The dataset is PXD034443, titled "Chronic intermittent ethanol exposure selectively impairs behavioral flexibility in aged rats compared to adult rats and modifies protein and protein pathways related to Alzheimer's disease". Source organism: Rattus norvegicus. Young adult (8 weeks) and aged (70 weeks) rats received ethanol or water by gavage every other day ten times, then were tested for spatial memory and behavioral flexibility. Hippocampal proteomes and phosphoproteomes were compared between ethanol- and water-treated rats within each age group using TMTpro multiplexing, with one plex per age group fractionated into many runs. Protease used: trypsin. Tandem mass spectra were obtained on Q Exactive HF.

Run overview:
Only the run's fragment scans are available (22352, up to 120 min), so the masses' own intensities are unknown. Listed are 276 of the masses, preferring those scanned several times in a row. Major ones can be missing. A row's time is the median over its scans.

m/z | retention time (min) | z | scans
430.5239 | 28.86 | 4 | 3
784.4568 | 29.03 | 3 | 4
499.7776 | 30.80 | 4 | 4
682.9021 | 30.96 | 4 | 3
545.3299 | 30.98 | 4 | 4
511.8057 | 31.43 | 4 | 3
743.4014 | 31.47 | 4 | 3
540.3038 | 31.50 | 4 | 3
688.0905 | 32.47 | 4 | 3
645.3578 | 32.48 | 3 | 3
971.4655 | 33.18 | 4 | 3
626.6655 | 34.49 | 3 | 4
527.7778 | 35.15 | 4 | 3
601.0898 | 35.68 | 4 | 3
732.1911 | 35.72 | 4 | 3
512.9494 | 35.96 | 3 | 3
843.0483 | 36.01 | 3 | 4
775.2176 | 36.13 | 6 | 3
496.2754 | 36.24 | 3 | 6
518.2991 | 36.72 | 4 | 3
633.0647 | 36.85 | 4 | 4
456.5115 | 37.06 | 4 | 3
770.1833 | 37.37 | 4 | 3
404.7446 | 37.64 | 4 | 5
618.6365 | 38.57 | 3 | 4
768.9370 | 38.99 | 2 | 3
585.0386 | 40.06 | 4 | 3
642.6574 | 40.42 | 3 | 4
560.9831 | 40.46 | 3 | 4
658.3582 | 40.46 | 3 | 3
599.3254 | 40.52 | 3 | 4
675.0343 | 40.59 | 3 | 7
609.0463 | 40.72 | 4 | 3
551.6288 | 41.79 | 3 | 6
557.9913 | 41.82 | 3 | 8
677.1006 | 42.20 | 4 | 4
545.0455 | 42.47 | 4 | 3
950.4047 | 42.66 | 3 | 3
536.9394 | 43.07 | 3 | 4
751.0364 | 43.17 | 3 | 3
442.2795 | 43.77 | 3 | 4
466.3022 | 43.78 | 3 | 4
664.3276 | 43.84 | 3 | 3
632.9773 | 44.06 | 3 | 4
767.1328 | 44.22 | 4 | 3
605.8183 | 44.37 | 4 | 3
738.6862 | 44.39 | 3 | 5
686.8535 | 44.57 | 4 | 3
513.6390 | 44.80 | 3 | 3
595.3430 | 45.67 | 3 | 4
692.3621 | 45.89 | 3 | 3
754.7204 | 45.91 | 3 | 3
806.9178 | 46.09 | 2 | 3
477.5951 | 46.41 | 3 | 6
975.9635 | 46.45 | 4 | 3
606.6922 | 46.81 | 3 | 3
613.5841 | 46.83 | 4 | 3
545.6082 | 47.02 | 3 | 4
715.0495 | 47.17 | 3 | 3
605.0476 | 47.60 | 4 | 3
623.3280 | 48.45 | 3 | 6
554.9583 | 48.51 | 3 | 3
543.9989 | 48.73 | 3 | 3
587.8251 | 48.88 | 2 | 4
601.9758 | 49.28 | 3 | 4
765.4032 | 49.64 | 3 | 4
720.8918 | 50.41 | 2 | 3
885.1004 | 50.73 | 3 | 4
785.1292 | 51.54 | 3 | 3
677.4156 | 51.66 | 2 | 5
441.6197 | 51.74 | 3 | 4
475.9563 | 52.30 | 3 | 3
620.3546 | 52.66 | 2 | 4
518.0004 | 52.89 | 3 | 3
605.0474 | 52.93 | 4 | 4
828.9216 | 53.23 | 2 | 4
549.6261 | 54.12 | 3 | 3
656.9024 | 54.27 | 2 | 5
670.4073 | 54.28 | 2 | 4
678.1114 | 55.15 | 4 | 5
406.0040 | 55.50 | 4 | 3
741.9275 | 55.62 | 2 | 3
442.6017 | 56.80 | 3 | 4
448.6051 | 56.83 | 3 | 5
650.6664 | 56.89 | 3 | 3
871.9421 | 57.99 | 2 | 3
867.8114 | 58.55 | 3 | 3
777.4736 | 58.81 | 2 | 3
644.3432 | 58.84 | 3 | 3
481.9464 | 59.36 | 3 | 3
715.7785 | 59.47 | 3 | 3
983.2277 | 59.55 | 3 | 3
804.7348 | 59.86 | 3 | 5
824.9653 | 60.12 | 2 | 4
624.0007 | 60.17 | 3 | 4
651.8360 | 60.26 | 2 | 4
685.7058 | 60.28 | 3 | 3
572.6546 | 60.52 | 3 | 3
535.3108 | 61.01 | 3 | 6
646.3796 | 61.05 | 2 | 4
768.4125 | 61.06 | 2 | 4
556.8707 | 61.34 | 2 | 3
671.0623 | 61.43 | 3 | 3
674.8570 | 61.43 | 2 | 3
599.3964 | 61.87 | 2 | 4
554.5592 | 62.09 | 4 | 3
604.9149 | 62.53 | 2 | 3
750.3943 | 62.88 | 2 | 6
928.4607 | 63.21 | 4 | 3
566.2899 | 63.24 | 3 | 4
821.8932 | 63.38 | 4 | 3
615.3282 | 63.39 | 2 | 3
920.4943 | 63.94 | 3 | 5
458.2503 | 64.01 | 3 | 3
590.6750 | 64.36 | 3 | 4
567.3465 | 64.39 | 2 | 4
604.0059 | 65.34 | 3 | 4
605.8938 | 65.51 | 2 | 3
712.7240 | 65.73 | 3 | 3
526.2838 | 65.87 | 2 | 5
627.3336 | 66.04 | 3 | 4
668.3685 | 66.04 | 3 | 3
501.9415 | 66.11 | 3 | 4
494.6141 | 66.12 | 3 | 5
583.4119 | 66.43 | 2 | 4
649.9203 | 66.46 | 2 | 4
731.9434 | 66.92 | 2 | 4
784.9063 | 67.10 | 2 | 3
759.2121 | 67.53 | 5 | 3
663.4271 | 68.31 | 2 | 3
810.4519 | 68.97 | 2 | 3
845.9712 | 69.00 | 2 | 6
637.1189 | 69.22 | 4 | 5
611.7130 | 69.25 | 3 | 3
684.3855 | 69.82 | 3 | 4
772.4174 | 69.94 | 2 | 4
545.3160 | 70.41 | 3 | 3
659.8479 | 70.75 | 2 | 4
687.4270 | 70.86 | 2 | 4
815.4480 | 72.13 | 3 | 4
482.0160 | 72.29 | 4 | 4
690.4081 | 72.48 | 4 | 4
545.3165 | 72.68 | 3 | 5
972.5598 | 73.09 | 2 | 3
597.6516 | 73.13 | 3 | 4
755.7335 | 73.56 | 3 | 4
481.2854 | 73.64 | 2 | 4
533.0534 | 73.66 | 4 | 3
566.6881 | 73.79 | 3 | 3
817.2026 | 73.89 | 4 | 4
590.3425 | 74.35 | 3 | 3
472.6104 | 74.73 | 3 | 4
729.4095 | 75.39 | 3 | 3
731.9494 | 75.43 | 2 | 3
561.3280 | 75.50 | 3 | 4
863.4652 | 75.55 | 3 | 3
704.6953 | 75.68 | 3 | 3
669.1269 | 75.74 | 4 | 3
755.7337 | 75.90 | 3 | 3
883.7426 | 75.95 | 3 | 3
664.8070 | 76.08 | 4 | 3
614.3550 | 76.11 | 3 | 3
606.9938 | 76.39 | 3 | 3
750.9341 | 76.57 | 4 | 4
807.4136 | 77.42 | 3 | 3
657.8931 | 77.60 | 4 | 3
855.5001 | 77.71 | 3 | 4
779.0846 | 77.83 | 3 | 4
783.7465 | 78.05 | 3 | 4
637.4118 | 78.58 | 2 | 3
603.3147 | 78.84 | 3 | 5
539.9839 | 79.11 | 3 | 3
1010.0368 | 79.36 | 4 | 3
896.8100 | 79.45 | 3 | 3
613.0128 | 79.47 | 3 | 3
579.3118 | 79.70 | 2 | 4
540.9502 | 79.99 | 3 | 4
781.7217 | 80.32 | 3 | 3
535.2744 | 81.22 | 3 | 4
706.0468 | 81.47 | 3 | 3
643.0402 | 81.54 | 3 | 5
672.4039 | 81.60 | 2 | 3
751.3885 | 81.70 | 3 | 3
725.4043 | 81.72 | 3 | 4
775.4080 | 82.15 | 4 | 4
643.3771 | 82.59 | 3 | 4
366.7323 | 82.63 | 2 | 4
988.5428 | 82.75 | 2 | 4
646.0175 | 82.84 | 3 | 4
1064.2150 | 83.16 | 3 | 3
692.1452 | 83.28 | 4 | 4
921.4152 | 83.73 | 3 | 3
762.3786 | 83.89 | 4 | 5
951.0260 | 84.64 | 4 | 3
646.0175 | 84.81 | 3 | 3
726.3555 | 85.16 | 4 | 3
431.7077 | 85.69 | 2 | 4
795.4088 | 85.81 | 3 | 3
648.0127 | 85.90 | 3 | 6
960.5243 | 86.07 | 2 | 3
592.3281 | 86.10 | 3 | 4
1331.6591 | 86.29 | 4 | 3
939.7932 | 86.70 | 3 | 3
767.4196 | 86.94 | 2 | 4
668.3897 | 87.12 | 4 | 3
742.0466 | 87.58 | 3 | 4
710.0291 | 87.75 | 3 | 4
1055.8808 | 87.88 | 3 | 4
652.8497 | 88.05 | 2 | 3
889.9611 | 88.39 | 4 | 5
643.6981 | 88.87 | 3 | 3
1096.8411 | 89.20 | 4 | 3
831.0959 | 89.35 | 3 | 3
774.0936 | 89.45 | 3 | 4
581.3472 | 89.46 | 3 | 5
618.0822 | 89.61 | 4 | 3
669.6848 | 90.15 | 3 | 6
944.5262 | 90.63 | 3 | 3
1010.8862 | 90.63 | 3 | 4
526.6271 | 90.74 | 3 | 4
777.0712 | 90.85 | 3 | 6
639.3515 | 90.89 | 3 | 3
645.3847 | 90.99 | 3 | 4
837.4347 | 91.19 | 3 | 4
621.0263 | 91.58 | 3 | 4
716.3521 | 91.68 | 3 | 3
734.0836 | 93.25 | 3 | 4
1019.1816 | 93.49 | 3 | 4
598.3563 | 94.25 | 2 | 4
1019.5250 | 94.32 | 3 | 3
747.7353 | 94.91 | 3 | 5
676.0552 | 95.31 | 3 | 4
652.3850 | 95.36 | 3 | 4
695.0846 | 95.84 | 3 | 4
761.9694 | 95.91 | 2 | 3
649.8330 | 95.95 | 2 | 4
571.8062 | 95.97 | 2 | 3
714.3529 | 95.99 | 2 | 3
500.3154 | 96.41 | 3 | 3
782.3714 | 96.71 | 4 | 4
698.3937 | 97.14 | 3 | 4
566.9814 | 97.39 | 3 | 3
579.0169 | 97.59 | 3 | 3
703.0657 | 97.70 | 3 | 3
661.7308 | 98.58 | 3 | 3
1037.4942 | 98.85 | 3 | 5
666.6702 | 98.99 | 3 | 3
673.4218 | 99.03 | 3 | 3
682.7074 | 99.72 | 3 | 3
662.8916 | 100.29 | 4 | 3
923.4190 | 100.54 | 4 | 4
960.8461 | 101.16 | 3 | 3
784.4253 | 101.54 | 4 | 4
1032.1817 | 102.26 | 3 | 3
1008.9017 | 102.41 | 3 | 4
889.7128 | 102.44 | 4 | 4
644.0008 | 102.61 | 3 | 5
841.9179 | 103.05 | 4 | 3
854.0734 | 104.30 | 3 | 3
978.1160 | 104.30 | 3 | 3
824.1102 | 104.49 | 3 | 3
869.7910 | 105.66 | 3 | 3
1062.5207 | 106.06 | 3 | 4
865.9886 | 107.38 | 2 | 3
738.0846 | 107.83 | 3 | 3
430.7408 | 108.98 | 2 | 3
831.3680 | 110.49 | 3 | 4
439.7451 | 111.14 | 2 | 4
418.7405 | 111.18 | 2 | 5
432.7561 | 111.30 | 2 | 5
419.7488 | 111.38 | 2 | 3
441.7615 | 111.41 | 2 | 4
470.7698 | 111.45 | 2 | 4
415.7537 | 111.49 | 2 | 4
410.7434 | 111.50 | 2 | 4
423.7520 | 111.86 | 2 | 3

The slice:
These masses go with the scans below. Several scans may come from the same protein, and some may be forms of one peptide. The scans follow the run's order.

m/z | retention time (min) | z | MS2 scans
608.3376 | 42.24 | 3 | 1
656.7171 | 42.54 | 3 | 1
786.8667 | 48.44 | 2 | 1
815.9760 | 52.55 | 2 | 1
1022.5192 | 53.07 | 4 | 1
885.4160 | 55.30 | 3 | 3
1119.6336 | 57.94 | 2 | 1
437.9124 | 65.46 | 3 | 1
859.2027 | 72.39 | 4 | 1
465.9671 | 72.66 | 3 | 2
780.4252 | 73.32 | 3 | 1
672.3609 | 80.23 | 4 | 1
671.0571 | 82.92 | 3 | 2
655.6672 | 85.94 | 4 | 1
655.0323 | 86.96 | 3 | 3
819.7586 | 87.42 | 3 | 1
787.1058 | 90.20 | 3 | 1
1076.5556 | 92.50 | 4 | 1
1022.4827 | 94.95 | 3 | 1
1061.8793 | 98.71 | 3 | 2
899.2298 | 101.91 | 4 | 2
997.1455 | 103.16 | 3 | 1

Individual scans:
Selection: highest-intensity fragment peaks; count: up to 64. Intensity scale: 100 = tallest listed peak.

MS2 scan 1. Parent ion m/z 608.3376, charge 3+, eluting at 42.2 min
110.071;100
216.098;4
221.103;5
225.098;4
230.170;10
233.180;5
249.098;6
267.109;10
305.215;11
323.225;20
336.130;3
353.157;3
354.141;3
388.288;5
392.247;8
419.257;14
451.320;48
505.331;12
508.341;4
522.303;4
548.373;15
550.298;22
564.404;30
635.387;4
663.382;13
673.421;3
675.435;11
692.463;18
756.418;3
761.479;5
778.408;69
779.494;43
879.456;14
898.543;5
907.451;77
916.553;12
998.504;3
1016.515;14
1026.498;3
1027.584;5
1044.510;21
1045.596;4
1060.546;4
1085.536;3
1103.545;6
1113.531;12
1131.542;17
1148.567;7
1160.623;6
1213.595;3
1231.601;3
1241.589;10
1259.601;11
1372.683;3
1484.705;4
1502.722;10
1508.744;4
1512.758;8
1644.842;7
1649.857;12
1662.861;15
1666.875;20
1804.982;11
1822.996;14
Fragment matches:
mz,ion
451.320,y1 +K[+304.2071]
564.404,y2 +L
692.463,y3 +Q
779.494,y4 +S
916.553,y5 +H
1045.596,y6 +E
1160.623,y7 +D
419.257,b1 +[+304.2071]-N
550.298,b2 +M
663.382,b3 +I
778.408,b4 +D
907.451,b5 +E
1044.510,b6 +H
1131.542,b7 +S
1259.601,b8 +Q
1372.683,b9 +L
675.435,y3-17
761.479,y4-18
898.543,y5-18
1027.584,y6-18
1026.498,b6-18
1113.531,b7-18
1241.589,b8-18
522.303,a2
635.387,a3
879.456,a5
1016.515,a6
1103.545,a7
1231.601,a8
1822.996,parent
216.098,internal SQ
225.098,internal HS
249.098,internal EH-18
267.109,internal EH
336.130,internal EHS-18
353.157,internal HSQ
354.141,internal EHS
110.071,immonium H
305.215,intact tag
Interpretation: [+304.2071]-NMIDEHSQLK[+304.2071]
Chance of being right: 99%

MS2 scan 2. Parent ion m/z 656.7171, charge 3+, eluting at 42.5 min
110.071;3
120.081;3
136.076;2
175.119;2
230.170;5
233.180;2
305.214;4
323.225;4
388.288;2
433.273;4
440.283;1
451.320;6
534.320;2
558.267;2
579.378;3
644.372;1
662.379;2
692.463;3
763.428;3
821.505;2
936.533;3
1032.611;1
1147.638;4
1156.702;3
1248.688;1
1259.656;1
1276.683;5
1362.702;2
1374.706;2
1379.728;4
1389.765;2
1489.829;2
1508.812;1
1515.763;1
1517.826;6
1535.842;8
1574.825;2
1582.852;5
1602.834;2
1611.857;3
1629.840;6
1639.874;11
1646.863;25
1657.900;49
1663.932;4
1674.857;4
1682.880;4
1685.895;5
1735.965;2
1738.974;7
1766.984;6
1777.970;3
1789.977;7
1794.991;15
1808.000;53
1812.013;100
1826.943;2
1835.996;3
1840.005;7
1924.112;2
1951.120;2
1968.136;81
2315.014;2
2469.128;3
Fragment matches:
mz,ion
451.320,y1 +K[+304.2071]
579.378,y2 +Q
692.463,y3 +L
821.505,y4 +E
936.533,y5 +D
433.273,b1 +[+304.2071]-Q
534.320,b2 +T
662.379,b3 +Q
763.428,b4 +T
1032.611,b6 +LR
1147.638,b7 +D
1276.683,b8 +E
1389.765,b9 +L
1517.826,b10 +Q
644.372,b3-18
1259.656,b8-17
1248.688,a8
1489.829,a10
1968.136,parent
305.214,intact tag
Interpretation: [+304.2071]-QTQTLRDELQK[+304.2071]
Chance of being right: 90%

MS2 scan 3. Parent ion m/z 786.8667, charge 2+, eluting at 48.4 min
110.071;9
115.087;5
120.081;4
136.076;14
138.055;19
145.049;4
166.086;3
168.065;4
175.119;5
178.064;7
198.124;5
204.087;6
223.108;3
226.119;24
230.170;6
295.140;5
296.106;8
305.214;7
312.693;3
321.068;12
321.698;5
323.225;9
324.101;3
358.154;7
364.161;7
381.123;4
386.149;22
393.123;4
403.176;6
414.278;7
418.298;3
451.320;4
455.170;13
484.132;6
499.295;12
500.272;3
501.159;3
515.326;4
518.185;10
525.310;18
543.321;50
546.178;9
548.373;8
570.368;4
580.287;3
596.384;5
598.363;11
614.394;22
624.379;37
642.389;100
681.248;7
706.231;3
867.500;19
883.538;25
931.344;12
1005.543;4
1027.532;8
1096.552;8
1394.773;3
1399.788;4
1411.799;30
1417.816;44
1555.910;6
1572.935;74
Fragment matches:
mz,ion
166.086,y1 +F
223.108,y2 +G
706.231,y5 +C[+57.0215]C[+57.0215]Y
931.344,y7 +PQ
543.321,b2 +[+304.2071]-HT
642.389,b3 +V
867.500,b5 +PQ
1027.532,b6 +C[+57.0215]
525.310,b2-18
624.379,b3-18
414.278,a1
515.326,a2
614.394,a3
381.123,internal C[+57.0215]YG
386.149,internal PQC[+57.0215]
484.132,internal C[+57.0215]C[+57.0215]Y
546.178,internal PQC[+57.0215]C[+57.0215]
110.071,immonium H
120.081,immonium F
136.076,immonium Y
305.214,intact tag
Interpretation: [+304.2071]-HTVPQC[+57.0215]C[+57.0215]YGF
Chance of being right: 99%

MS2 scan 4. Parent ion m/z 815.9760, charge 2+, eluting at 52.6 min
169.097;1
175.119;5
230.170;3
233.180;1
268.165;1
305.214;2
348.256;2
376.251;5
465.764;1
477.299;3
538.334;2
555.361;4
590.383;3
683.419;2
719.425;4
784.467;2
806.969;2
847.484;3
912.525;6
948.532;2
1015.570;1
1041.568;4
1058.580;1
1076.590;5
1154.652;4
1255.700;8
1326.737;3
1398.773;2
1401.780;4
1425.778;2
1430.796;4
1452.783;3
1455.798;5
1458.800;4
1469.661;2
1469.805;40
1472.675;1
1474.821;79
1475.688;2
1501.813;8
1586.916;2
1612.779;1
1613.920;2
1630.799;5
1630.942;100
Fragment matches:
mz,ion
175.119,y1 +R
555.361,y5
683.419,y6 +Q
784.467,y7 +T
912.525,y8 +Q
1041.568,y9 +E
1154.652,y10 +L
1255.700,y11 +T
376.251,b1 +[+304.2071]-A
477.299,b2 +T
590.383,b3 +L
719.425,b4 +E
847.484,b5 +Q
948.532,b6 +T
1076.590,b7 +Q
538.334,y5-17
1058.580,b7-18
348.256,a1
806.969,parent-18^2
1630.942,parent
268.165,internal PAV
305.214,intact tag
Interpretation: [+304.2071]-ATLEQTQPAVLR
Chance of being right: 99%

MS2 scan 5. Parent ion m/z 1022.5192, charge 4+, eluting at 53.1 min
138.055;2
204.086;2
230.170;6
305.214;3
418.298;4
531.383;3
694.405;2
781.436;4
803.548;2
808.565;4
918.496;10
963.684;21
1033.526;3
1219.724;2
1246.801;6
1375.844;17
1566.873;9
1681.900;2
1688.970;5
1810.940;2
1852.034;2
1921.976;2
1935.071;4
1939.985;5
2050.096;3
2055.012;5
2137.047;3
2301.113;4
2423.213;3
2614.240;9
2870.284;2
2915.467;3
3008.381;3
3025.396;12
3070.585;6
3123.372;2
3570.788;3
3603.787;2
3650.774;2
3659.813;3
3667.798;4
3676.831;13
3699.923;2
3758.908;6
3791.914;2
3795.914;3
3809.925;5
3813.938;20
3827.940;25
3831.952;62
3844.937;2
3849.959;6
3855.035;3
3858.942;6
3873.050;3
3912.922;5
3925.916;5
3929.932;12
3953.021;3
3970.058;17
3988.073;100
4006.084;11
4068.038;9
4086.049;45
Fragment matches:
mz,ion
694.405,y3 +K[+304.2071]QD
781.436,y4 +S
918.496,y5 +H
1033.526,y6 +D
1566.873,y8 +TK[+304.2071]
1681.900,y9 +D
1810.940,y10 +E
1939.985,y11 +E
2055.012,y12 +D
418.298,b1 +[+304.2071]-L
531.383,b2 +L
963.684,b3 +K[+304.2071]
1246.801,b6 +PGE
1375.844,b7 +E
1688.970,b10 +PSE
1852.034,b11 +Y
1921.976,y11-18
2301.113,y14-98
2614.240,y17-98
1935.071,b12-98
2050.096,b13-98
2423.213,b16-98
305.214,intact tag
Interpretation: [+304.2071]-LLK[+304.2071]PGEEPSEYT[+79.9663]DEEDTK[+304.2071]DHSK[+304.2071]QD
Chance of being right: 98%

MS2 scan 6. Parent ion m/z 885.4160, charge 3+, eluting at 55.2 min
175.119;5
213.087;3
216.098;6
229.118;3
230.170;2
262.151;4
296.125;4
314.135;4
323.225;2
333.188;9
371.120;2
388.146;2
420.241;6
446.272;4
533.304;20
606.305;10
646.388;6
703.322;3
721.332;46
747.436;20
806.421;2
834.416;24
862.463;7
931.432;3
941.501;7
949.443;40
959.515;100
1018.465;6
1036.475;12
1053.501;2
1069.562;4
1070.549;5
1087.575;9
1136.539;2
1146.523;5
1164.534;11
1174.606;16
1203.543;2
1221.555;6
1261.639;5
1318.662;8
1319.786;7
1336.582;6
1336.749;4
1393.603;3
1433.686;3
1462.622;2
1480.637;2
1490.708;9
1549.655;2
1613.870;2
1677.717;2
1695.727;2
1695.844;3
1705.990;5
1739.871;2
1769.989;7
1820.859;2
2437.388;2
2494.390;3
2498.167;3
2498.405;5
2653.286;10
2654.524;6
Fragment matches:
mz,ion
175.119,y1 +R
262.151,y2 +S
333.188,y3 +A
446.272,y4 +I
533.304,y5 +S
646.388,y6 +I
747.436,y7 +T
862.463,y8 +D
959.515,y9 +P
1087.575,y10 +Q
1174.606,y11 +S
1261.639,y12 +S
1318.662,y13 +G
1433.686,y14 +D
1490.708,y15 +G
420.241,b1 +[+304.2071]-D
606.305,b3 +GE
721.332,b4 +D
834.416,b5 +L
949.443,b6 +D
1036.475,b7 +S
1164.534,b8 +Q
1221.555,b9 +G
1336.582,b10 +D
1393.603,b11 +G
1480.637,b12 +S
1695.727,b14 +SQ
941.501,y9-18
1069.562,y10-18
1070.549,y10-17
703.322,b4-18
931.432,b6-18
1018.465,b7-18
1146.523,b8-18
1203.543,b9-18
1462.622,b12-18
1549.655,b13-18
1677.717,b14-18
806.421,a5
1136.539,a8
213.087,internal PD
216.098,internal SQ
229.118,internal DL
296.125,internal PDT-18
314.135,internal PDT
388.146,internal DSQG
Interpretation: [+304.2071]-DGEDLDSQGDGSSQPDTISIASR
Chance of being right: 99%

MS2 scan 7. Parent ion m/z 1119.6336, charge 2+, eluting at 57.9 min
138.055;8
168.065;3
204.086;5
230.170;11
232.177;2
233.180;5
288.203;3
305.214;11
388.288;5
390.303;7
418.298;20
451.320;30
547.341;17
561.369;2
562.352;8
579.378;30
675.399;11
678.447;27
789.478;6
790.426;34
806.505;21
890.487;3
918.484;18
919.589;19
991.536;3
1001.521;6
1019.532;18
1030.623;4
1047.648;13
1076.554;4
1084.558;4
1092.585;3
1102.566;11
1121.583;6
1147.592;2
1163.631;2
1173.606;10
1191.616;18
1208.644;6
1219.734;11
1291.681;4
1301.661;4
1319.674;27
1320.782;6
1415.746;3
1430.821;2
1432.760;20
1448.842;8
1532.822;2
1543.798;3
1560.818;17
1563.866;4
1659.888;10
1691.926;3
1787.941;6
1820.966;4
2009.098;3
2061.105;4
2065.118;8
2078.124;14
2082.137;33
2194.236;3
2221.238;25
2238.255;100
Fragment matches:
mz,ion
451.320,y1 +K[+304.2071]
579.378,y2 +Q
678.447,y3 +V
806.505,y4 +Q
919.589,y5 +L
1047.648,y6 +Q
1219.734,y8 +TA
1320.782,y9 +T
1448.842,y10 +Q
1563.866,y11 +D
1691.926,y12 +Q
1820.966,y13 +E
418.298,b1 +[+304.2071]-L
547.341,b2 +E
675.399,b3 +Q
790.426,b4 +D
918.484,b5 +Q
1019.532,b6 +T
1191.616,b8 +TA
1319.674,b9 +Q
1432.760,b10 +L
1560.818,b11 +Q
1659.888,b12 +V
1787.941,b13 +Q
561.369,y2-18
562.352,y2-17
789.478,y4-17
1030.623,y6-17
1430.821,y10-18
1001.521,b6-18
1102.566,b7-18
1173.606,b8-18
1301.661,b9-18
1543.798,b11-17
390.303,a1
890.487,a5
991.536,a6
1291.681,a9
1532.822,a11
2238.255,parent
305.214,intact tag
Interpretation: [+304.2071]-LEQDQTTAQLQVQK[+304.2071]
Chance of being right: 99%

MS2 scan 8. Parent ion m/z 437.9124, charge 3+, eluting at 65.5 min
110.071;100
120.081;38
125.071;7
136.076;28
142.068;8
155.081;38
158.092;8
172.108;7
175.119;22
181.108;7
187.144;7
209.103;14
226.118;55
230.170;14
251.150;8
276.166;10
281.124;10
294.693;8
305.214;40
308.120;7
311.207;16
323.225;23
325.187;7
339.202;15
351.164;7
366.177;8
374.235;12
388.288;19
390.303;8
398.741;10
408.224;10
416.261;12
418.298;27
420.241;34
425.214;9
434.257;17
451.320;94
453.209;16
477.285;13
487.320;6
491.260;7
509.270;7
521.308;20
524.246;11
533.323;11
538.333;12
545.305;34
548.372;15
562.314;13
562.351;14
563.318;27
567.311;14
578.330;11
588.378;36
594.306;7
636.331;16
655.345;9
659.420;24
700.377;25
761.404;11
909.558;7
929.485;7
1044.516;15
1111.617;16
Fragment matches:
mz,ion
175.119,y1 +R
416.261,y3 +QL
545.305,y4 +E
420.241,b1 +[+304.2071]-D
567.311,b2 +F
158.092,y1-17
636.331,b3-18
120.081,immonium F
305.214,intact tag
Interpretation: [+304.2071]-DFSLEQLR
Chance of being right: 98%

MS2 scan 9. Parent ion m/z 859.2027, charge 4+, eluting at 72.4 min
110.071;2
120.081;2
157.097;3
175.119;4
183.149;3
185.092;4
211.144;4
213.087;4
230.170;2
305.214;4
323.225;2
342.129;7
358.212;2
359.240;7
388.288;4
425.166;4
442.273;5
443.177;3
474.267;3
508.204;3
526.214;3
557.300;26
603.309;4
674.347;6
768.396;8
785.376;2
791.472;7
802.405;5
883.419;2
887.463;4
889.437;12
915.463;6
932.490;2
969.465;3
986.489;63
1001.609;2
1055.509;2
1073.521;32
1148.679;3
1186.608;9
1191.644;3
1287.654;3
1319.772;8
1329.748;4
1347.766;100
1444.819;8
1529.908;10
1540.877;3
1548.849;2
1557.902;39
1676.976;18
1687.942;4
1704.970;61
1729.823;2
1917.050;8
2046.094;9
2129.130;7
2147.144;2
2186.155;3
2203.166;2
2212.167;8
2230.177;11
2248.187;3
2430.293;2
Fragment matches:
mz,ion
175.119,y1 +R
359.240,y3 +LA
474.267,y4 +D
603.309,y5 +E
674.347,y6 +A
802.405,y7 +Q
889.437,y8 +S
986.489,y9 +P
1073.521,y10 +S
1186.608,y11 +L
1287.654,y12 +T
1729.823,y16
442.273,b1 +[+304.2071]-H
557.300,b2 +D
768.396,b4 +PN
915.463,b5 +F
1347.766,b6 +K[+304.2071]
1444.819,b7 +P
1557.902,b8 +L
1704.970,b9 +F
1917.050,b11 +PD
2046.094,b12 +E
2147.144,b13 +T
2248.187,b14 +T
785.376,y7-17
969.465,y9-17
1055.509,y10-18
1329.748,b6-18
1540.877,b8-17
1687.942,b9-17
2129.130,b13-18
2230.177,b14-18
2430.293,b16-18
887.463,a5
1319.772,a6
1529.908,a8
1676.976,a9
157.097,internal SP-28
183.149,internal PL-28
185.092,internal SP
211.144,internal PL
213.087,internal DP
342.129,internal PDE
358.212,internal PLF
443.177,internal PDET
791.472,internal PNFK[+304.2071]
1001.609,internal PNFK[+304.2071]PL
110.071,immonium H
120.081,immonium F
305.214,intact tag
Interpretation: [+304.2071]-HDPNFK[+304.2071]PLFPDETTLSPSQAEDLAR
Chance of being right: 99%

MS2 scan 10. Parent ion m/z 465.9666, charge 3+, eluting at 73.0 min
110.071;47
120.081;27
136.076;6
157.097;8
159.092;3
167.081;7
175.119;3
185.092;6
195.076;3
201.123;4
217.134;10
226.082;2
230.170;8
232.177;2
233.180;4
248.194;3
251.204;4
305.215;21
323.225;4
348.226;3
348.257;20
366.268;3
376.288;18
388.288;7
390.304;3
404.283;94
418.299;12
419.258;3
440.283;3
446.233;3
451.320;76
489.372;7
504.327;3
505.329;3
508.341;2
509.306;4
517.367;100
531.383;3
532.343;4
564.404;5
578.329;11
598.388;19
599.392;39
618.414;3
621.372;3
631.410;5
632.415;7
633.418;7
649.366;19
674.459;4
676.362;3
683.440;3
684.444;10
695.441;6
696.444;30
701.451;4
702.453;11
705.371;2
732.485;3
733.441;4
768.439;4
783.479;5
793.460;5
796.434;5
Fragment matches:
mz,ion
451.320,y1 +K[+304.2071]
598.388,y2 +F
695.441,y3 +P
348.226,y3^2
404.283,b1 +[+304.2071]-V
517.367,b2 +I
701.451,b4 +PS
683.440,b4-18
376.288,a1
489.372,a2
157.097,internal PS-28
167.081,internal PS-18
185.092,internal PS
120.081,immonium F
305.215,intact tag
Interpretation: [+304.2071]-VIPSPFK[+304.2071]
Chance of being right: 55%

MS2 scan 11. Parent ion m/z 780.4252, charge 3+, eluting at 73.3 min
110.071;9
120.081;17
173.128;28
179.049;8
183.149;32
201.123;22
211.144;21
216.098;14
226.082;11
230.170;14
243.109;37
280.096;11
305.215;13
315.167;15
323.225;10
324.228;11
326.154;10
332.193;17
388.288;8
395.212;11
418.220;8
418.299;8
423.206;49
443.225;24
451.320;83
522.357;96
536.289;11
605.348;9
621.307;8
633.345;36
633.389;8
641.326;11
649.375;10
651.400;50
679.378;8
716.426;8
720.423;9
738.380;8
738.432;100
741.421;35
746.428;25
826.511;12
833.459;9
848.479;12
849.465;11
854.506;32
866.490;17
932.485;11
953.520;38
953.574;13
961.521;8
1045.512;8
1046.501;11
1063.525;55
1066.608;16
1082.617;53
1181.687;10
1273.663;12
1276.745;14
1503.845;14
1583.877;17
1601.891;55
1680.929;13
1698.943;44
Fragment matches:
mz,ion
451.320,y1 +K[+304.2071]
522.357,y2 +A
651.400,y3 +E
738.432,y4 +S
866.490,y5 +Q
953.520,y6 +S
1066.608,y7 +L
1276.745,y9 +PI
1601.891,y12 +PPM
1698.943,y13 +P
201.123,b2 +SL
315.167,b3 +N
443.225,b4 +Q
641.326,b6 +PT
738.380,b7 +P
932.485,b9 +PP
1063.525,b10 +M
1273.663,b12 +PI
633.389,y3-18
720.423,y4-18
848.479,y5-18
849.465,y5-17
1583.877,y12-18
1680.929,y13-18
1045.512,b10-18
1046.501,b10-17
173.128,a2
183.149,internal PI-28
211.144,internal PI
216.098,internal SQ
243.109,internal NQ
324.228,internal PIL
326.154,internal PPM
423.206,internal PPPM
536.289,internal PPMPI
621.307,internal PTPPPM
633.345,internal PPPMPI
649.375,internal PPMPIL
305.215,intact tag
Interpretation: SLNQPTPPPMPILSQSEAK[+304.2071]
Chance of being right: 99%

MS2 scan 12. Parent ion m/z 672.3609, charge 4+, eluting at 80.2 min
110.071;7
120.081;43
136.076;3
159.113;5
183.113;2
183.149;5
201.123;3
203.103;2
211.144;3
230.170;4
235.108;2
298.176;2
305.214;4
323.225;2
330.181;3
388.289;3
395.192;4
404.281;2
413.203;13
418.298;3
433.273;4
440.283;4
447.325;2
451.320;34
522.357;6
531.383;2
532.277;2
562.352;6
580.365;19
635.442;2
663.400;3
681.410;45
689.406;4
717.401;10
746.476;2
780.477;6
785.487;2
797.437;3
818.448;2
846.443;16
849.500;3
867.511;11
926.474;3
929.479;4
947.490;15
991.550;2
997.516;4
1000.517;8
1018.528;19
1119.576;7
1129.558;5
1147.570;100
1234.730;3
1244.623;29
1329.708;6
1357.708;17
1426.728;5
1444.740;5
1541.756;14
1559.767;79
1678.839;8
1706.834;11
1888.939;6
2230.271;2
Fragment matches:
mz,ion
451.320,y1 +K[+304.2071]
580.365,y2 +E
681.410,y3 +T
780.477,y4 +V
867.511,y5 +S
433.273,b1 +[+304.2071]-Q
717.401,b3 +FH
846.443,b4 +E
947.490,b5 +T
1018.528,b6 +A
1147.570,b7 +E
1244.623,b8 +P
1357.708,b9 +I
1444.740,b10 +S
1559.767,b11 +D
1706.834,b12 +F
562.352,y2-18
663.400,y3-18
849.500,y5-18
929.479,b5-18
1000.517,b6-18
1129.558,b7-18
1426.728,b10-18
1541.756,b11-18
1888.939,b14-18
689.406,a3
818.448,a4
1119.576,a7
1329.708,a9
1678.839,a12
183.113,internal IS-18
183.149,internal PI-28
201.123,internal IS
211.144,internal PI
298.176,internal PIS
413.203,internal PISD
110.071,immonium H
120.081,immonium F
305.214,intact tag
Interpretation: [+304.2071]-QFHETAEPISDFLSVTEK[+304.2071]
Chance of being right: 99%

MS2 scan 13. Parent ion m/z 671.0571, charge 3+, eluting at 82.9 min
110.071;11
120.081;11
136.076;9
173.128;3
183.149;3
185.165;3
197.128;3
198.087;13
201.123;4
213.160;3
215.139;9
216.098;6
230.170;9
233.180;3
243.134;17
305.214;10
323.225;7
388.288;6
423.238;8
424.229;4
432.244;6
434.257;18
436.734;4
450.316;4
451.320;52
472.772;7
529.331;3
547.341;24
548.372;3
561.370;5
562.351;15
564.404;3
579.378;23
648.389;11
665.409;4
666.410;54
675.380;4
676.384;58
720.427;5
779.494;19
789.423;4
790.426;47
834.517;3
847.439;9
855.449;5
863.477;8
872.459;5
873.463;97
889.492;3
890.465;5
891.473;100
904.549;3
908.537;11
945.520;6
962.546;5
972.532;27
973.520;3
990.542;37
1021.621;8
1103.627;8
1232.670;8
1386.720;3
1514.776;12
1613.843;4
Fragment matches:
mz,ion
451.320,y1 +K[+304.2071]
579.378,y2 +Q
666.410,y3 +S
779.494,y4 +L
908.537,y5 +E
1021.621,y6 +L
434.257,b1 +[+304.2071]-E
547.341,b2 +L
676.384,b3 +E
790.426,b4 +N
891.473,b5 +T
990.542,b6 +V
1103.627,b7 +L
1232.670,b8 +E
561.370,y2-18
562.351,y2-17
529.331,b2-18
873.463,b5-18
972.532,b6-18
973.520,b6-17
648.389,a3
863.477,a5
962.546,a6
173.128,internal TV-28
185.165,internal VL-28
198.087,internal NT-18
201.123,internal TV
213.160,internal VL
215.139,internal LE-28
216.098,internal NT
243.134,internal LE
305.214,intact tag
Interpretation: [+304.2071]-ELENTVLELSQK[+304.2071]
Chance of being right: 99%

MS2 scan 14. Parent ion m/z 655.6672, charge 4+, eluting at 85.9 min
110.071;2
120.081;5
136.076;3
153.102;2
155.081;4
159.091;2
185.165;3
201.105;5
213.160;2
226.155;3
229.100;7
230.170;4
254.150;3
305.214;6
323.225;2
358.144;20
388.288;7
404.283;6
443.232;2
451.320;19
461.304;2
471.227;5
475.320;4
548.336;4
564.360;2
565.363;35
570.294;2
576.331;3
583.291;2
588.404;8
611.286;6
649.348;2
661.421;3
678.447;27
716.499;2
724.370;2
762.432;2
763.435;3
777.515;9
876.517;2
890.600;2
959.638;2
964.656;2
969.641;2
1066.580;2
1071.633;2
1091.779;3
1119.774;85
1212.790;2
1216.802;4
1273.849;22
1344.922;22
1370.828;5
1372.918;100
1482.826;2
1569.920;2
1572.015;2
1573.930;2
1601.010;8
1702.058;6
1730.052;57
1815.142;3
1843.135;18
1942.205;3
Fragment matches:
mz,ion
451.320,y1 +K[+304.2071]
565.363,y2 +N
678.447,y3 +L
777.515,y4 +V
890.600,y5 +I
404.283,b1 +[+304.2071]-V
475.320,b2 +A
588.404,b3 +I
1119.774,b5 +VK[+304.2071]
1273.849,b7 +PG
1372.918,b8 +V
1601.010,b10 +PM
1730.052,b11 +E
1843.135,b12 +I
1942.205,b13 +V
548.336,y2-17
661.421,y3-17
1091.779,a5
1344.922,a8
1702.058,a11
1815.142,a12
155.081,internal PG
185.165,internal IV-28
201.105,internal PM-28
213.160,internal IV
229.100,internal PM
254.150,internal PGV
358.144,internal PME
471.227,internal PMEI
570.294,internal PMEIV
611.286,internal PGVPME
716.499,internal AIVK[+304.2071]
305.214,intact tag
Interpretation: [+304.2071]-VAIVK[+304.2071]PGVPMEIVLNK[+304.2071]
Chance of being right: 99%

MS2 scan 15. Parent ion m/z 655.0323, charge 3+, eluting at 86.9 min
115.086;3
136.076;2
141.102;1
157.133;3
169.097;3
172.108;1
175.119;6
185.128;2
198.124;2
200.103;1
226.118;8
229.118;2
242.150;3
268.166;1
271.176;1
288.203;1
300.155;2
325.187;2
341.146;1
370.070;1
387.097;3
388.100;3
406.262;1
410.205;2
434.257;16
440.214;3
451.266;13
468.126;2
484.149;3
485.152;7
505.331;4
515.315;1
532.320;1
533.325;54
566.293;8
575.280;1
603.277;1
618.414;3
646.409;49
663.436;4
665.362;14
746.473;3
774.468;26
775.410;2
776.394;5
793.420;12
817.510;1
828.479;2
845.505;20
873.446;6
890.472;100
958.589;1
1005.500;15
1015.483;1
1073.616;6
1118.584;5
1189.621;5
Fragment matches:
mz,ion
175.119,y1 +R
288.203,y2 +L
451.266,y3 +Y
566.293,y4 +D
665.362,y5 +V
793.420,y6 +Q
890.472,y7 +P
1005.500,y8 +D
1118.584,y9 +L
1189.621,y10 +A
434.257,b1 +[+304.2071]-E
533.325,b2 +V
646.409,b3 +L
774.468,b4 +Q
845.505,b5 +A
958.589,b6 +L
1073.616,b7 +D
271.176,y2-17
775.410,y6-18
776.394,y6-17
873.446,y7-17
515.315,b2-18
828.479,b5-17
406.262,a1
505.331,a2
618.414,a3
746.473,a4
817.510,a5
157.133,internal AL-28
172.108,internal QA-28
185.128,internal AL
198.124,internal PQ-28
200.103,internal QA
226.118,internal PQ
229.118,internal LD
242.150,internal LQ
300.155,internal ALD
325.187,internal PQV
341.146,internal DPQ
440.214,internal DPQV
603.277,internal PQVDY
136.076,immonium Y
Interpretation: [+304.2071]-EVLQALDPQVDYLR
Chance of being right: 99%

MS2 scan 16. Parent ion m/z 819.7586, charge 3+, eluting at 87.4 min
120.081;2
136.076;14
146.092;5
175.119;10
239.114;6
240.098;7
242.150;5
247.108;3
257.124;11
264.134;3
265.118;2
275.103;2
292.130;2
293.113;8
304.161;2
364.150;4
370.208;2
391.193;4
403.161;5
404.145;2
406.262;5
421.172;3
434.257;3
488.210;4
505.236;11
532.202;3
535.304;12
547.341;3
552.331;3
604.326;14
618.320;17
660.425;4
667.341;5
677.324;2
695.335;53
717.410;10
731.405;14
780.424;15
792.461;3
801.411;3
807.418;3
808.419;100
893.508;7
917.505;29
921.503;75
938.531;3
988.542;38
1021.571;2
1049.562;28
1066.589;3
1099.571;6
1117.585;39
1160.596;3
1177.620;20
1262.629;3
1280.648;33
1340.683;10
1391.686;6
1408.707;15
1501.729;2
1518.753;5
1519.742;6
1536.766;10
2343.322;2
Fragment matches:
mz,ion
175.119,y1 +R
304.161,y2 +E
391.193,y3 +S
505.236,y4 +N
618.320,y5 +L
731.405,y6 +L
917.505,y8 +VS
988.542,y9 +A
1117.585,y10 +E
1280.648,y11 +Y
1408.707,y12 +Q
1536.766,y13 +Q
406.262,b1 +[+304.2071]-T
535.304,b2 +E
695.335,b3 +C[+57.0215]
808.419,b4 +L
921.503,b5 +I
1049.562,b6 +Q
1177.620,b7 +Q
1340.683,b8 +Y
488.210,y4-17
801.411,y7-17
1099.571,y10-18
1262.629,y11-18
1391.686,y12-17
1518.753,y13-18
1519.742,y13-17
677.324,b3-18
1160.596,b7-17
667.341,a3
780.424,a4
893.508,a5
1021.571,a6
242.150,internal IQ
257.124,internal QQ
264.134,internal QY-28
265.118,internal YE-28
275.103,internal YE-18
292.130,internal QY
293.113,internal YE
364.150,internal YEA
370.208,internal IQQ
403.161,internal EC[+57.0215]L
421.172,internal QYE
136.076,immonium Y
Interpretation: [+304.2071]-TEC[+57.0215]LIQQYEAVSLLNSER
Chance of being right: 99%

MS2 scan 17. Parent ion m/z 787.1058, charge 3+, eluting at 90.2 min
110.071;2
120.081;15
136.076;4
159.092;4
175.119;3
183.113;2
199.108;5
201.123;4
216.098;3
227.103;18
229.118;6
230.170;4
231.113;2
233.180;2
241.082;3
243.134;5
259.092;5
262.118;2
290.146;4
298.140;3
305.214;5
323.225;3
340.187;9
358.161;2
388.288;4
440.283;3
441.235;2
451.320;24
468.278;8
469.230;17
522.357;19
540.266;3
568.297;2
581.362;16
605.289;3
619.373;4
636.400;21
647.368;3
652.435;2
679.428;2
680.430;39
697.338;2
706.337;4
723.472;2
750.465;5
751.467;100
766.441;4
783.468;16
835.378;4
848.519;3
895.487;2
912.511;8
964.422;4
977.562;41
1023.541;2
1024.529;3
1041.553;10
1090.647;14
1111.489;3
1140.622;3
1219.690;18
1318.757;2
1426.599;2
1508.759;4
Fragment matches:
mz,ion
451.320,y1 +K[+304.2071]
522.357,y2 +A
636.400,y3 +N
783.468,y4 +F
912.511,y5 +E
1041.553,y6 +E
1140.622,y7 +V
468.278,b1 +[+304.2071]-Y
581.362,b2 +L
680.430,b3 +V
751.467,b4 +A
848.519,b5 +P
977.562,b6 +E
1090.647,b7 +L
1219.690,b8 +E
1318.757,b9 +V
619.373,y3-17
766.441,y4-17
895.487,y5-17
1023.541,y6-18
1024.529,y6-17
440.283,a1
652.435,a3
723.472,a4
199.108,internal PE-28
201.123,internal EV-28
227.103,internal PE
229.118,internal EV
241.082,internal EE-18
243.134,internal EL
259.092,internal EE
262.118,internal FN
298.140,internal APE
340.187,internal PEL
358.161,internal EVE
469.230,internal PELE
568.297,internal PELEV
697.338,internal PELEVE
120.081,immonium F
136.076,immonium Y
305.214,intact tag
Interpretation: [+304.2071]-YLVAPELEVEEFNAK[+304.2071]
Chance of being right: 99%

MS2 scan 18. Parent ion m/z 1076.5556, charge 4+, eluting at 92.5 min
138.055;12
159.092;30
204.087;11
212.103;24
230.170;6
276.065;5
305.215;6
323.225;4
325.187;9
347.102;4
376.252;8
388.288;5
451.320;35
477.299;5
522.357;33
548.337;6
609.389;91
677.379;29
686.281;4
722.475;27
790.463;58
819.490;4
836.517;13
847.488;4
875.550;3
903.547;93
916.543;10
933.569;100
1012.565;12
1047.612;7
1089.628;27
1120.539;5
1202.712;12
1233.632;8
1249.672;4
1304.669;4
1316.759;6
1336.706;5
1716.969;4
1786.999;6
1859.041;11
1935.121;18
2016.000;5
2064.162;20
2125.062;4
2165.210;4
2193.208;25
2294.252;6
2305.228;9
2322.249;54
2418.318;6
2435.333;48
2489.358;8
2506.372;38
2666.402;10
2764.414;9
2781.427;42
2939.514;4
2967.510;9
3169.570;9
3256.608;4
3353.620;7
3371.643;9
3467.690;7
Fragment matches:
mz,ion
451.320,y1 +K[+304.2071]
522.357,y2 +A
609.389,y3 +S
722.475,y4 +I
836.517,y5 +N
933.569,y6 +P
1047.612,y7 +N
1249.672,y9 +DS
1336.706,y10 +S
376.252,b1 +[+304.2071]-A
477.299,b2 +T
548.337,b3 +A
677.379,b4 +E
790.463,b5 +L
903.547,b6 +I
1089.628,b7 +W
1202.712,b8 +L
1316.759,b9 +N
1935.121,b12 +GK[+304.2071]E
2064.162,b13 +E
2193.208,b14 +E
2322.249,b15 +E
2435.333,b16 +L
2506.372,b17 +A
2666.402,b18 +C[+57.0215]
2781.427,b19 +D
2967.510,b20 +W
3169.570,b22 +SD
3256.608,b23 +S
3467.690,b25 +NP
819.490,y5-17
916.543,y6-17
2305.228,b15-17
2418.318,b16-17
2489.358,b17-17
2764.414,b19-17
3353.620,b24-17
875.550,a6
2165.210,a14
2294.252,a15
2939.514,a20
212.103,internal NP
276.065,internal C[+57.0215]D
325.187,internal PNI
347.102,internal AC[+57.0215]D
159.092,immonium W
305.215,intact tag
Interpretation: [+304.2071]-ATAELIWLNGK[+304.2071]EEEELAC[+57.0215]DWSDSNPNISAK[+304.2071]
Chance of being right: 99%

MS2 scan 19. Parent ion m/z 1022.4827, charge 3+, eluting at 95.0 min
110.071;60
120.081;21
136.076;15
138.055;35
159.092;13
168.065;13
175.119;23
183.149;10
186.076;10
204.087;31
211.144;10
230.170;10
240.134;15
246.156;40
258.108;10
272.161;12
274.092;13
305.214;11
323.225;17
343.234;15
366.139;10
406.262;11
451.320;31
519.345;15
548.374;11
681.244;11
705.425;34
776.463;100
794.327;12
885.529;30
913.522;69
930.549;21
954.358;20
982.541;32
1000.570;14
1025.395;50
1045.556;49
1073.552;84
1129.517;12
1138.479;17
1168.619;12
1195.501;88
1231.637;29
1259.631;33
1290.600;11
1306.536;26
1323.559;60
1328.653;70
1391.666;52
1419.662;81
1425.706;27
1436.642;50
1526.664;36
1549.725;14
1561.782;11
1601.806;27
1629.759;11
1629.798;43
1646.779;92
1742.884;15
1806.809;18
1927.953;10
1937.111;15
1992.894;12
Fragment matches:
mz,ion
175.119,y1 +R
246.156,y2 +A
681.244,y5 +C[+57.0215]C[+57.0215]D
794.327,y6 +L
954.358,y7 +C[+57.0215]
1025.395,y8 +A
1138.479,y9 +I
1195.501,y10 +G
1323.559,y11 +Q
1436.642,y12 +L
1549.725,y13 +L
1646.779,y14 +P
1806.809,y15 +C[+57.0215]
1992.894,y16 +W
406.262,b1 +[+304.2071]-T
519.345,b2 +L
705.425,b3 +W
776.463,b4 +A
913.522,b5 +H
1073.552,b6 +C[+57.0215]
1259.631,b7 +W
1419.662,b8 +C[+57.0215]
1629.798,b10 +PL
1742.884,b11 +L
1927.953,b13 +QG
1306.536,y11-17
1629.759,y14-17
885.529,a5
1045.556,a6
1231.637,a7
1391.666,a8
1601.806,a10
183.149,internal PL-28
211.144,internal PL
110.071,immonium H
159.092,immonium W
305.214,intact tag
Interpretation: [+304.2071]-TLWAHC[+57.0215]WC[+57.0215]PLLQGIAC[+57.0215]LC[+57.0215]C[+57.0215]DAR
Chance of being right: 99%

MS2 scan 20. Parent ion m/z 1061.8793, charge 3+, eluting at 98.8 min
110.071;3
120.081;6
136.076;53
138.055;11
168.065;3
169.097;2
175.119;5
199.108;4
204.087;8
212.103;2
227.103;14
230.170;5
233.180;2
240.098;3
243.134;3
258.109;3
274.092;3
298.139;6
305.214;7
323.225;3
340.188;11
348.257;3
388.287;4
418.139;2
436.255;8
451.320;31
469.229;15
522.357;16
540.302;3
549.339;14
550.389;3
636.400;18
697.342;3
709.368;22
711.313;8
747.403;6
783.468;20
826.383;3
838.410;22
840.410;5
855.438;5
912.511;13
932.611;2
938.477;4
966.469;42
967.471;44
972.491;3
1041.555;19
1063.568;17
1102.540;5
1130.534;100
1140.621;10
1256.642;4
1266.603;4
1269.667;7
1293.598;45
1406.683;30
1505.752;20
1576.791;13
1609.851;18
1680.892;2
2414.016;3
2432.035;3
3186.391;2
Against scan 17, the neutral mass is about 824.32 Da heavier. Shared peaks include that scan's y1, y2, y3, y4, y5, y6 and y7.
Fragment matches:
mz,ion
451.320,y1 +K[+304.2071]
522.357,y2 +A
636.400,y3 +N
783.468,y4 +F
912.511,y5 +E
1041.555,y6 +E
1140.621,y7 +V
1269.667,y8 +E
436.255,b1 +[+304.2071]-M
549.339,b2 +L
709.368,b3 +C[+57.0215]
838.410,b4 +E
966.469,b5 +Q
938.477,a5
298.139,internal APE
340.188,internal PEL
418.139,internal C[+57.0215]EQ
469.229,internal PELE
697.342,internal PELEVE
120.081,immonium F
136.076,immonium Y
305.214,intact tag
967.471,b5 isotope
Interpretation: [+304.2071]-MLC[+57.0215]EQYYLVAPELEVEEFNAK[+304.2071]
Chance of being right: 99%

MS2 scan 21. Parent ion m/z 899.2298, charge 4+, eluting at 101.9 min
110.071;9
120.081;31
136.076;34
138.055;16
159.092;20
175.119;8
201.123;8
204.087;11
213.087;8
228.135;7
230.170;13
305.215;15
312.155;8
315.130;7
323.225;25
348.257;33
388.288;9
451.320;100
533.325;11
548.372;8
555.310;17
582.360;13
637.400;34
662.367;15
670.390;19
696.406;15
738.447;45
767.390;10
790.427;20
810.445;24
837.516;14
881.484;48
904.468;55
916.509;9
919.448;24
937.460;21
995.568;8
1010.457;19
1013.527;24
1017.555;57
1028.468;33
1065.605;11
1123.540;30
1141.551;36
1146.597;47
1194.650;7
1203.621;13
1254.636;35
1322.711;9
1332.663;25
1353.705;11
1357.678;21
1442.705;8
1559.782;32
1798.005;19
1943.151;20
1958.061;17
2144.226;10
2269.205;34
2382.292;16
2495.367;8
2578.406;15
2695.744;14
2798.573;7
Fragment matches:
mz,ion
451.320,y1 +K[+304.2071]
582.360,y2 +M
696.406,y3 +N
810.445,y4 +N
881.484,y5 +A
1065.605,y7 +AL
1194.650,y8 +E
1322.711,y9 +Q
533.325,b2 +[+304.2071]-EV
662.367,b3 +E
790.427,b4 +Q
904.468,b5 +N
1017.555,b6 +L
1146.597,b7 +E
1203.621,b8 +G
1332.663,b9 +E
1559.782,b11 +QV
1442.705,b10-18
315.130,internal GEQ
305.215,intact tag
Interpretation: [+304.2071]-EVEQNLEGEQVAALSSGLIQEALANNMK[+304.2071]
Chance of being right: 99%

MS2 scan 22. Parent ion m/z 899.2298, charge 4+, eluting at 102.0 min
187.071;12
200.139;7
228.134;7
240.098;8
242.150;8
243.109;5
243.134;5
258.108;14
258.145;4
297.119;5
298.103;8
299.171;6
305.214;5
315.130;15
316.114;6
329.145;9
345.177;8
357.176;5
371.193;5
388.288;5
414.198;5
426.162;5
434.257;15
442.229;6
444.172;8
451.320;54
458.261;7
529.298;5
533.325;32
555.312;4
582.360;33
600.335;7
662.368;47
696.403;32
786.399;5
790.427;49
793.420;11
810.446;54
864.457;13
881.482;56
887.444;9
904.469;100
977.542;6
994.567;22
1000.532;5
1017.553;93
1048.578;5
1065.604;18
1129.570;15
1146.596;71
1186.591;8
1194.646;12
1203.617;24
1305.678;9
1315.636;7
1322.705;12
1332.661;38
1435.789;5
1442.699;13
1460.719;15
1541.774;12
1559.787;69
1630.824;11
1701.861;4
Same precursor as scan 21 and at about the same time. Shared peaks include that scan's y1, y2, y3, y4, y5, y7, y8 and y9.
Fragment matches:
mz,ion
451.320,y1 +K[+304.2071]
582.360,y2 +M
696.403,y3 +N
810.446,y4 +N
881.482,y5 +A
994.567,y6 +L
1065.604,y7 +A
1194.646,y8 +E
1322.705,y9 +Q
1435.789,y10 +I
434.257,b1 +[+304.2071]-E
533.325,b2 +V
662.368,b3 +E
790.427,b4 +Q
904.469,b5 +N
1017.553,b6 +L
1146.596,b7 +E
1203.617,b8 +G
1332.661,b9 +E
1460.719,b10 +Q
1559.787,b11 +V
1630.824,b12 +A
1701.861,b13 +A
793.420,y4-17
864.457,y5-17
977.542,y6-17
1048.578,y7-17
1305.678,y9-17
887.444,b5-17
1000.532,b6-17
1129.570,b7-17
1186.591,b8-17
1315.636,b9-17
1442.699,b10-18
1541.774,b11-18
187.071,internal EG
200.139,internal NL-28
228.134,internal NL
240.098,internal EQ-18
242.150,internal IQ
243.109,internal QN
243.134,internal LE
258.108,internal EQ
258.145,internal SGL
297.119,internal GEQ-18
298.103,internal EGE-18
299.171,internal QVA
315.130,internal GEQ
316.114,internal EGE
329.145,internal QEA
345.177,internal LSSG
357.176,internal VEQ
371.193,internal IQE
414.198,internal NLEG
442.229,internal IQEA
444.172,internal EGEQ
305.214,intact tag
Interpretation: [+304.2071]-EVEQNLEGEQVAALSSGLIQEALANNMK[+304.2071]
Chance of being right: 99%

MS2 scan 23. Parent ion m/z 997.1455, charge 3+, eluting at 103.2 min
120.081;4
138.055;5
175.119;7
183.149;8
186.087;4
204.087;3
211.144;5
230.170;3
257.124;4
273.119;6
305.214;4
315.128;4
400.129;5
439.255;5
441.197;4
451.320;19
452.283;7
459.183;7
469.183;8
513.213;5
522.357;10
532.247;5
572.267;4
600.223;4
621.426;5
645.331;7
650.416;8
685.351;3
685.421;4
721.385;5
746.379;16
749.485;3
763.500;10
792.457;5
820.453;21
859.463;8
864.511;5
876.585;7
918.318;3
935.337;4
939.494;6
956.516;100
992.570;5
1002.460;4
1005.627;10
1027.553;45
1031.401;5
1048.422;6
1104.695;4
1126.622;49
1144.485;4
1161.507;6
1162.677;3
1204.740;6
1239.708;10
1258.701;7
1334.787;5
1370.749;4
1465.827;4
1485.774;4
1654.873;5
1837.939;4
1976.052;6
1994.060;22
Fragment matches:
mz,ion
175.119,y1 +R
532.247,y4 +NNE
645.331,y5 +I
746.379,y6 +T
859.463,y7 +L
956.516,y8 +P
1027.553,y9 +A
1126.622,y10 +V
1239.708,y11 +I
1370.749,y12 +M
1485.774,y13 +D
935.337,b8
1048.422,b9 +L
1161.507,b10 +L
939.494,y8-17
469.183,b4-18
600.223,b5-18
918.318,b8-17
1031.401,b9-17
1144.485,b10-17
183.149,internal PL-28
186.087,internal GQ
211.144,internal PL
257.124,internal GQA
273.119,internal SGQ
315.128,internal QAD
Interpretation: EWNGMMGELLSGQADMIVAPLTINNER
Chance of being right: 99%

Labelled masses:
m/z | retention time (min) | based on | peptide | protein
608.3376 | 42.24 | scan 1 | [+304.2071]-NMIDEHSQLK[+304.2071] | Trio
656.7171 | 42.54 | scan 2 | [+304.2071]-QTQTLRDELQK[+304.2071] | Macf1
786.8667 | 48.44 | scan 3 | [+304.2071]-HTVPQC[+57.0215]C[+57.0215]YGF | Grin1
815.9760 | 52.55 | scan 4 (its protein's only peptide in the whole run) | [+304.2071]-ATLEQTQPAVLR | Cacna1b (rests on one peptide)
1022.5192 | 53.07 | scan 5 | [+304.2071]-LLK[+304.2071]PGEEPSEYT[+79.9663]DEEDTK[+304.2071]DHSK[+304.2071]QD | Pgrmc2
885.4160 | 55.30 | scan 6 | [+304.2071]-DGEDLDSQGDGSSQPDTISIASR | Trio
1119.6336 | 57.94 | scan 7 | [+304.2071]-LEQDQTTAQLQVQK[+304.2071] | Macf1
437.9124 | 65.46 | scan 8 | [+304.2071]-DFSLEQLR | Pgrmc2
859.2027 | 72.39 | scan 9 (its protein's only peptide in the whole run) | [+304.2071]-HDPNFK[+304.2071]PLFPDETTLSPSQAEDLAR | Susd2 (rests on one peptide)
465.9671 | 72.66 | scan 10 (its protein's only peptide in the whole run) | [+304.2071]-VIPSPFK[+304.2071] (uncertain) | Shmt2, if the peptide is right (rests on one peptide)
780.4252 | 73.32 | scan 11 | SLNQPTPPPMPILSQSEAK[+304.2071] | Macf1
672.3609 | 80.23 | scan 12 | [+304.2071]-QFHETAEPISDFLSVTEK[+304.2071] | Macf1
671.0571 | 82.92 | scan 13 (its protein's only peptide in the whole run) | [+304.2071]-ELENTVLELSQK[+304.2071] | Golga4 (rests on one peptide)
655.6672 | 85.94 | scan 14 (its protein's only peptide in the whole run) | [+304.2071]-VAIVK[+304.2071]PGVPMEIVLNK[+304.2071] | Hyou1 (rests on one peptide)
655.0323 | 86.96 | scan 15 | [+304.2071]-EVLQALDPQVDYLR | Macf1
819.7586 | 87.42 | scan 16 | [+304.2071]-TEC[+57.0215]LIQQYEAVSLLNSER | Macf1
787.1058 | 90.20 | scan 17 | [+304.2071]-YLVAPELEVEEFNAK[+304.2071] | Pdk3
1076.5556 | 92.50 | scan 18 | [+304.2071]-ATAELIWLNGK[+304.2071]EEEELAC[+57.0215]DWSDSNPNISAK[+304.2071] | Macf1
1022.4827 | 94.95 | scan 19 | [+304.2071]-TLWAHC[+57.0215]WC[+57.0215]PLLQGIAC[+57.0215]LC[+57.0215]C[+57.0215]DAR | Gbf1
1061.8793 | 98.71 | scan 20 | [+304.2071]-MLC[+57.0215]EQYYLVAPELEVEEFNAK[+304.2071] | Pdk3
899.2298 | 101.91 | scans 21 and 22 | [+304.2071]-EVEQNLEGEQVAALSSGLIQEALANNMK[+304.2071] | Macf1
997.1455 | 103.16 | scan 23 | EWNGMMGELLSGQADMIVAPLTINNER | Grin1

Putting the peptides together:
- Scans 1 and 6: 2 peptides of Triple functional domain protein (Trio, F1M0Z1). These scans cover residues 255-264 and 1621-1643 of its 3100 residues.
- Scans 2, 7, 11, 12, 15, 16, 18, 21 and 22: 8 peptides of Microtubule-actin cross-linking factor 1 (Macf1, D3ZHV2). These scans cover residues 689-718, 1809-1819, 2063-2090, 2995-3008, 3390-3407, 3744-3757, 3796-3813 and 5009-5027 of its 5430 residues.
- Scans 3 and 23: 2 peptides of Glutamate receptor ionotropic, NMDA 1 (Grin1, P35439). These scans cover residues 449-458 and 497-523 of its 938 residues.
- Scans 5 and 8: 2 peptides of Membrane-associated progesterone receptor component 2 (Pgrmc2, Q5XIU9). These scans cover residues 96-103 and 194-217 of its 217 residues.
- Scans 17 and 20: 2 peptides of Protein-serine/threonine kinase (Pdk3, A6IPZ9). These scans cover residues 206-226 of its 415 residues.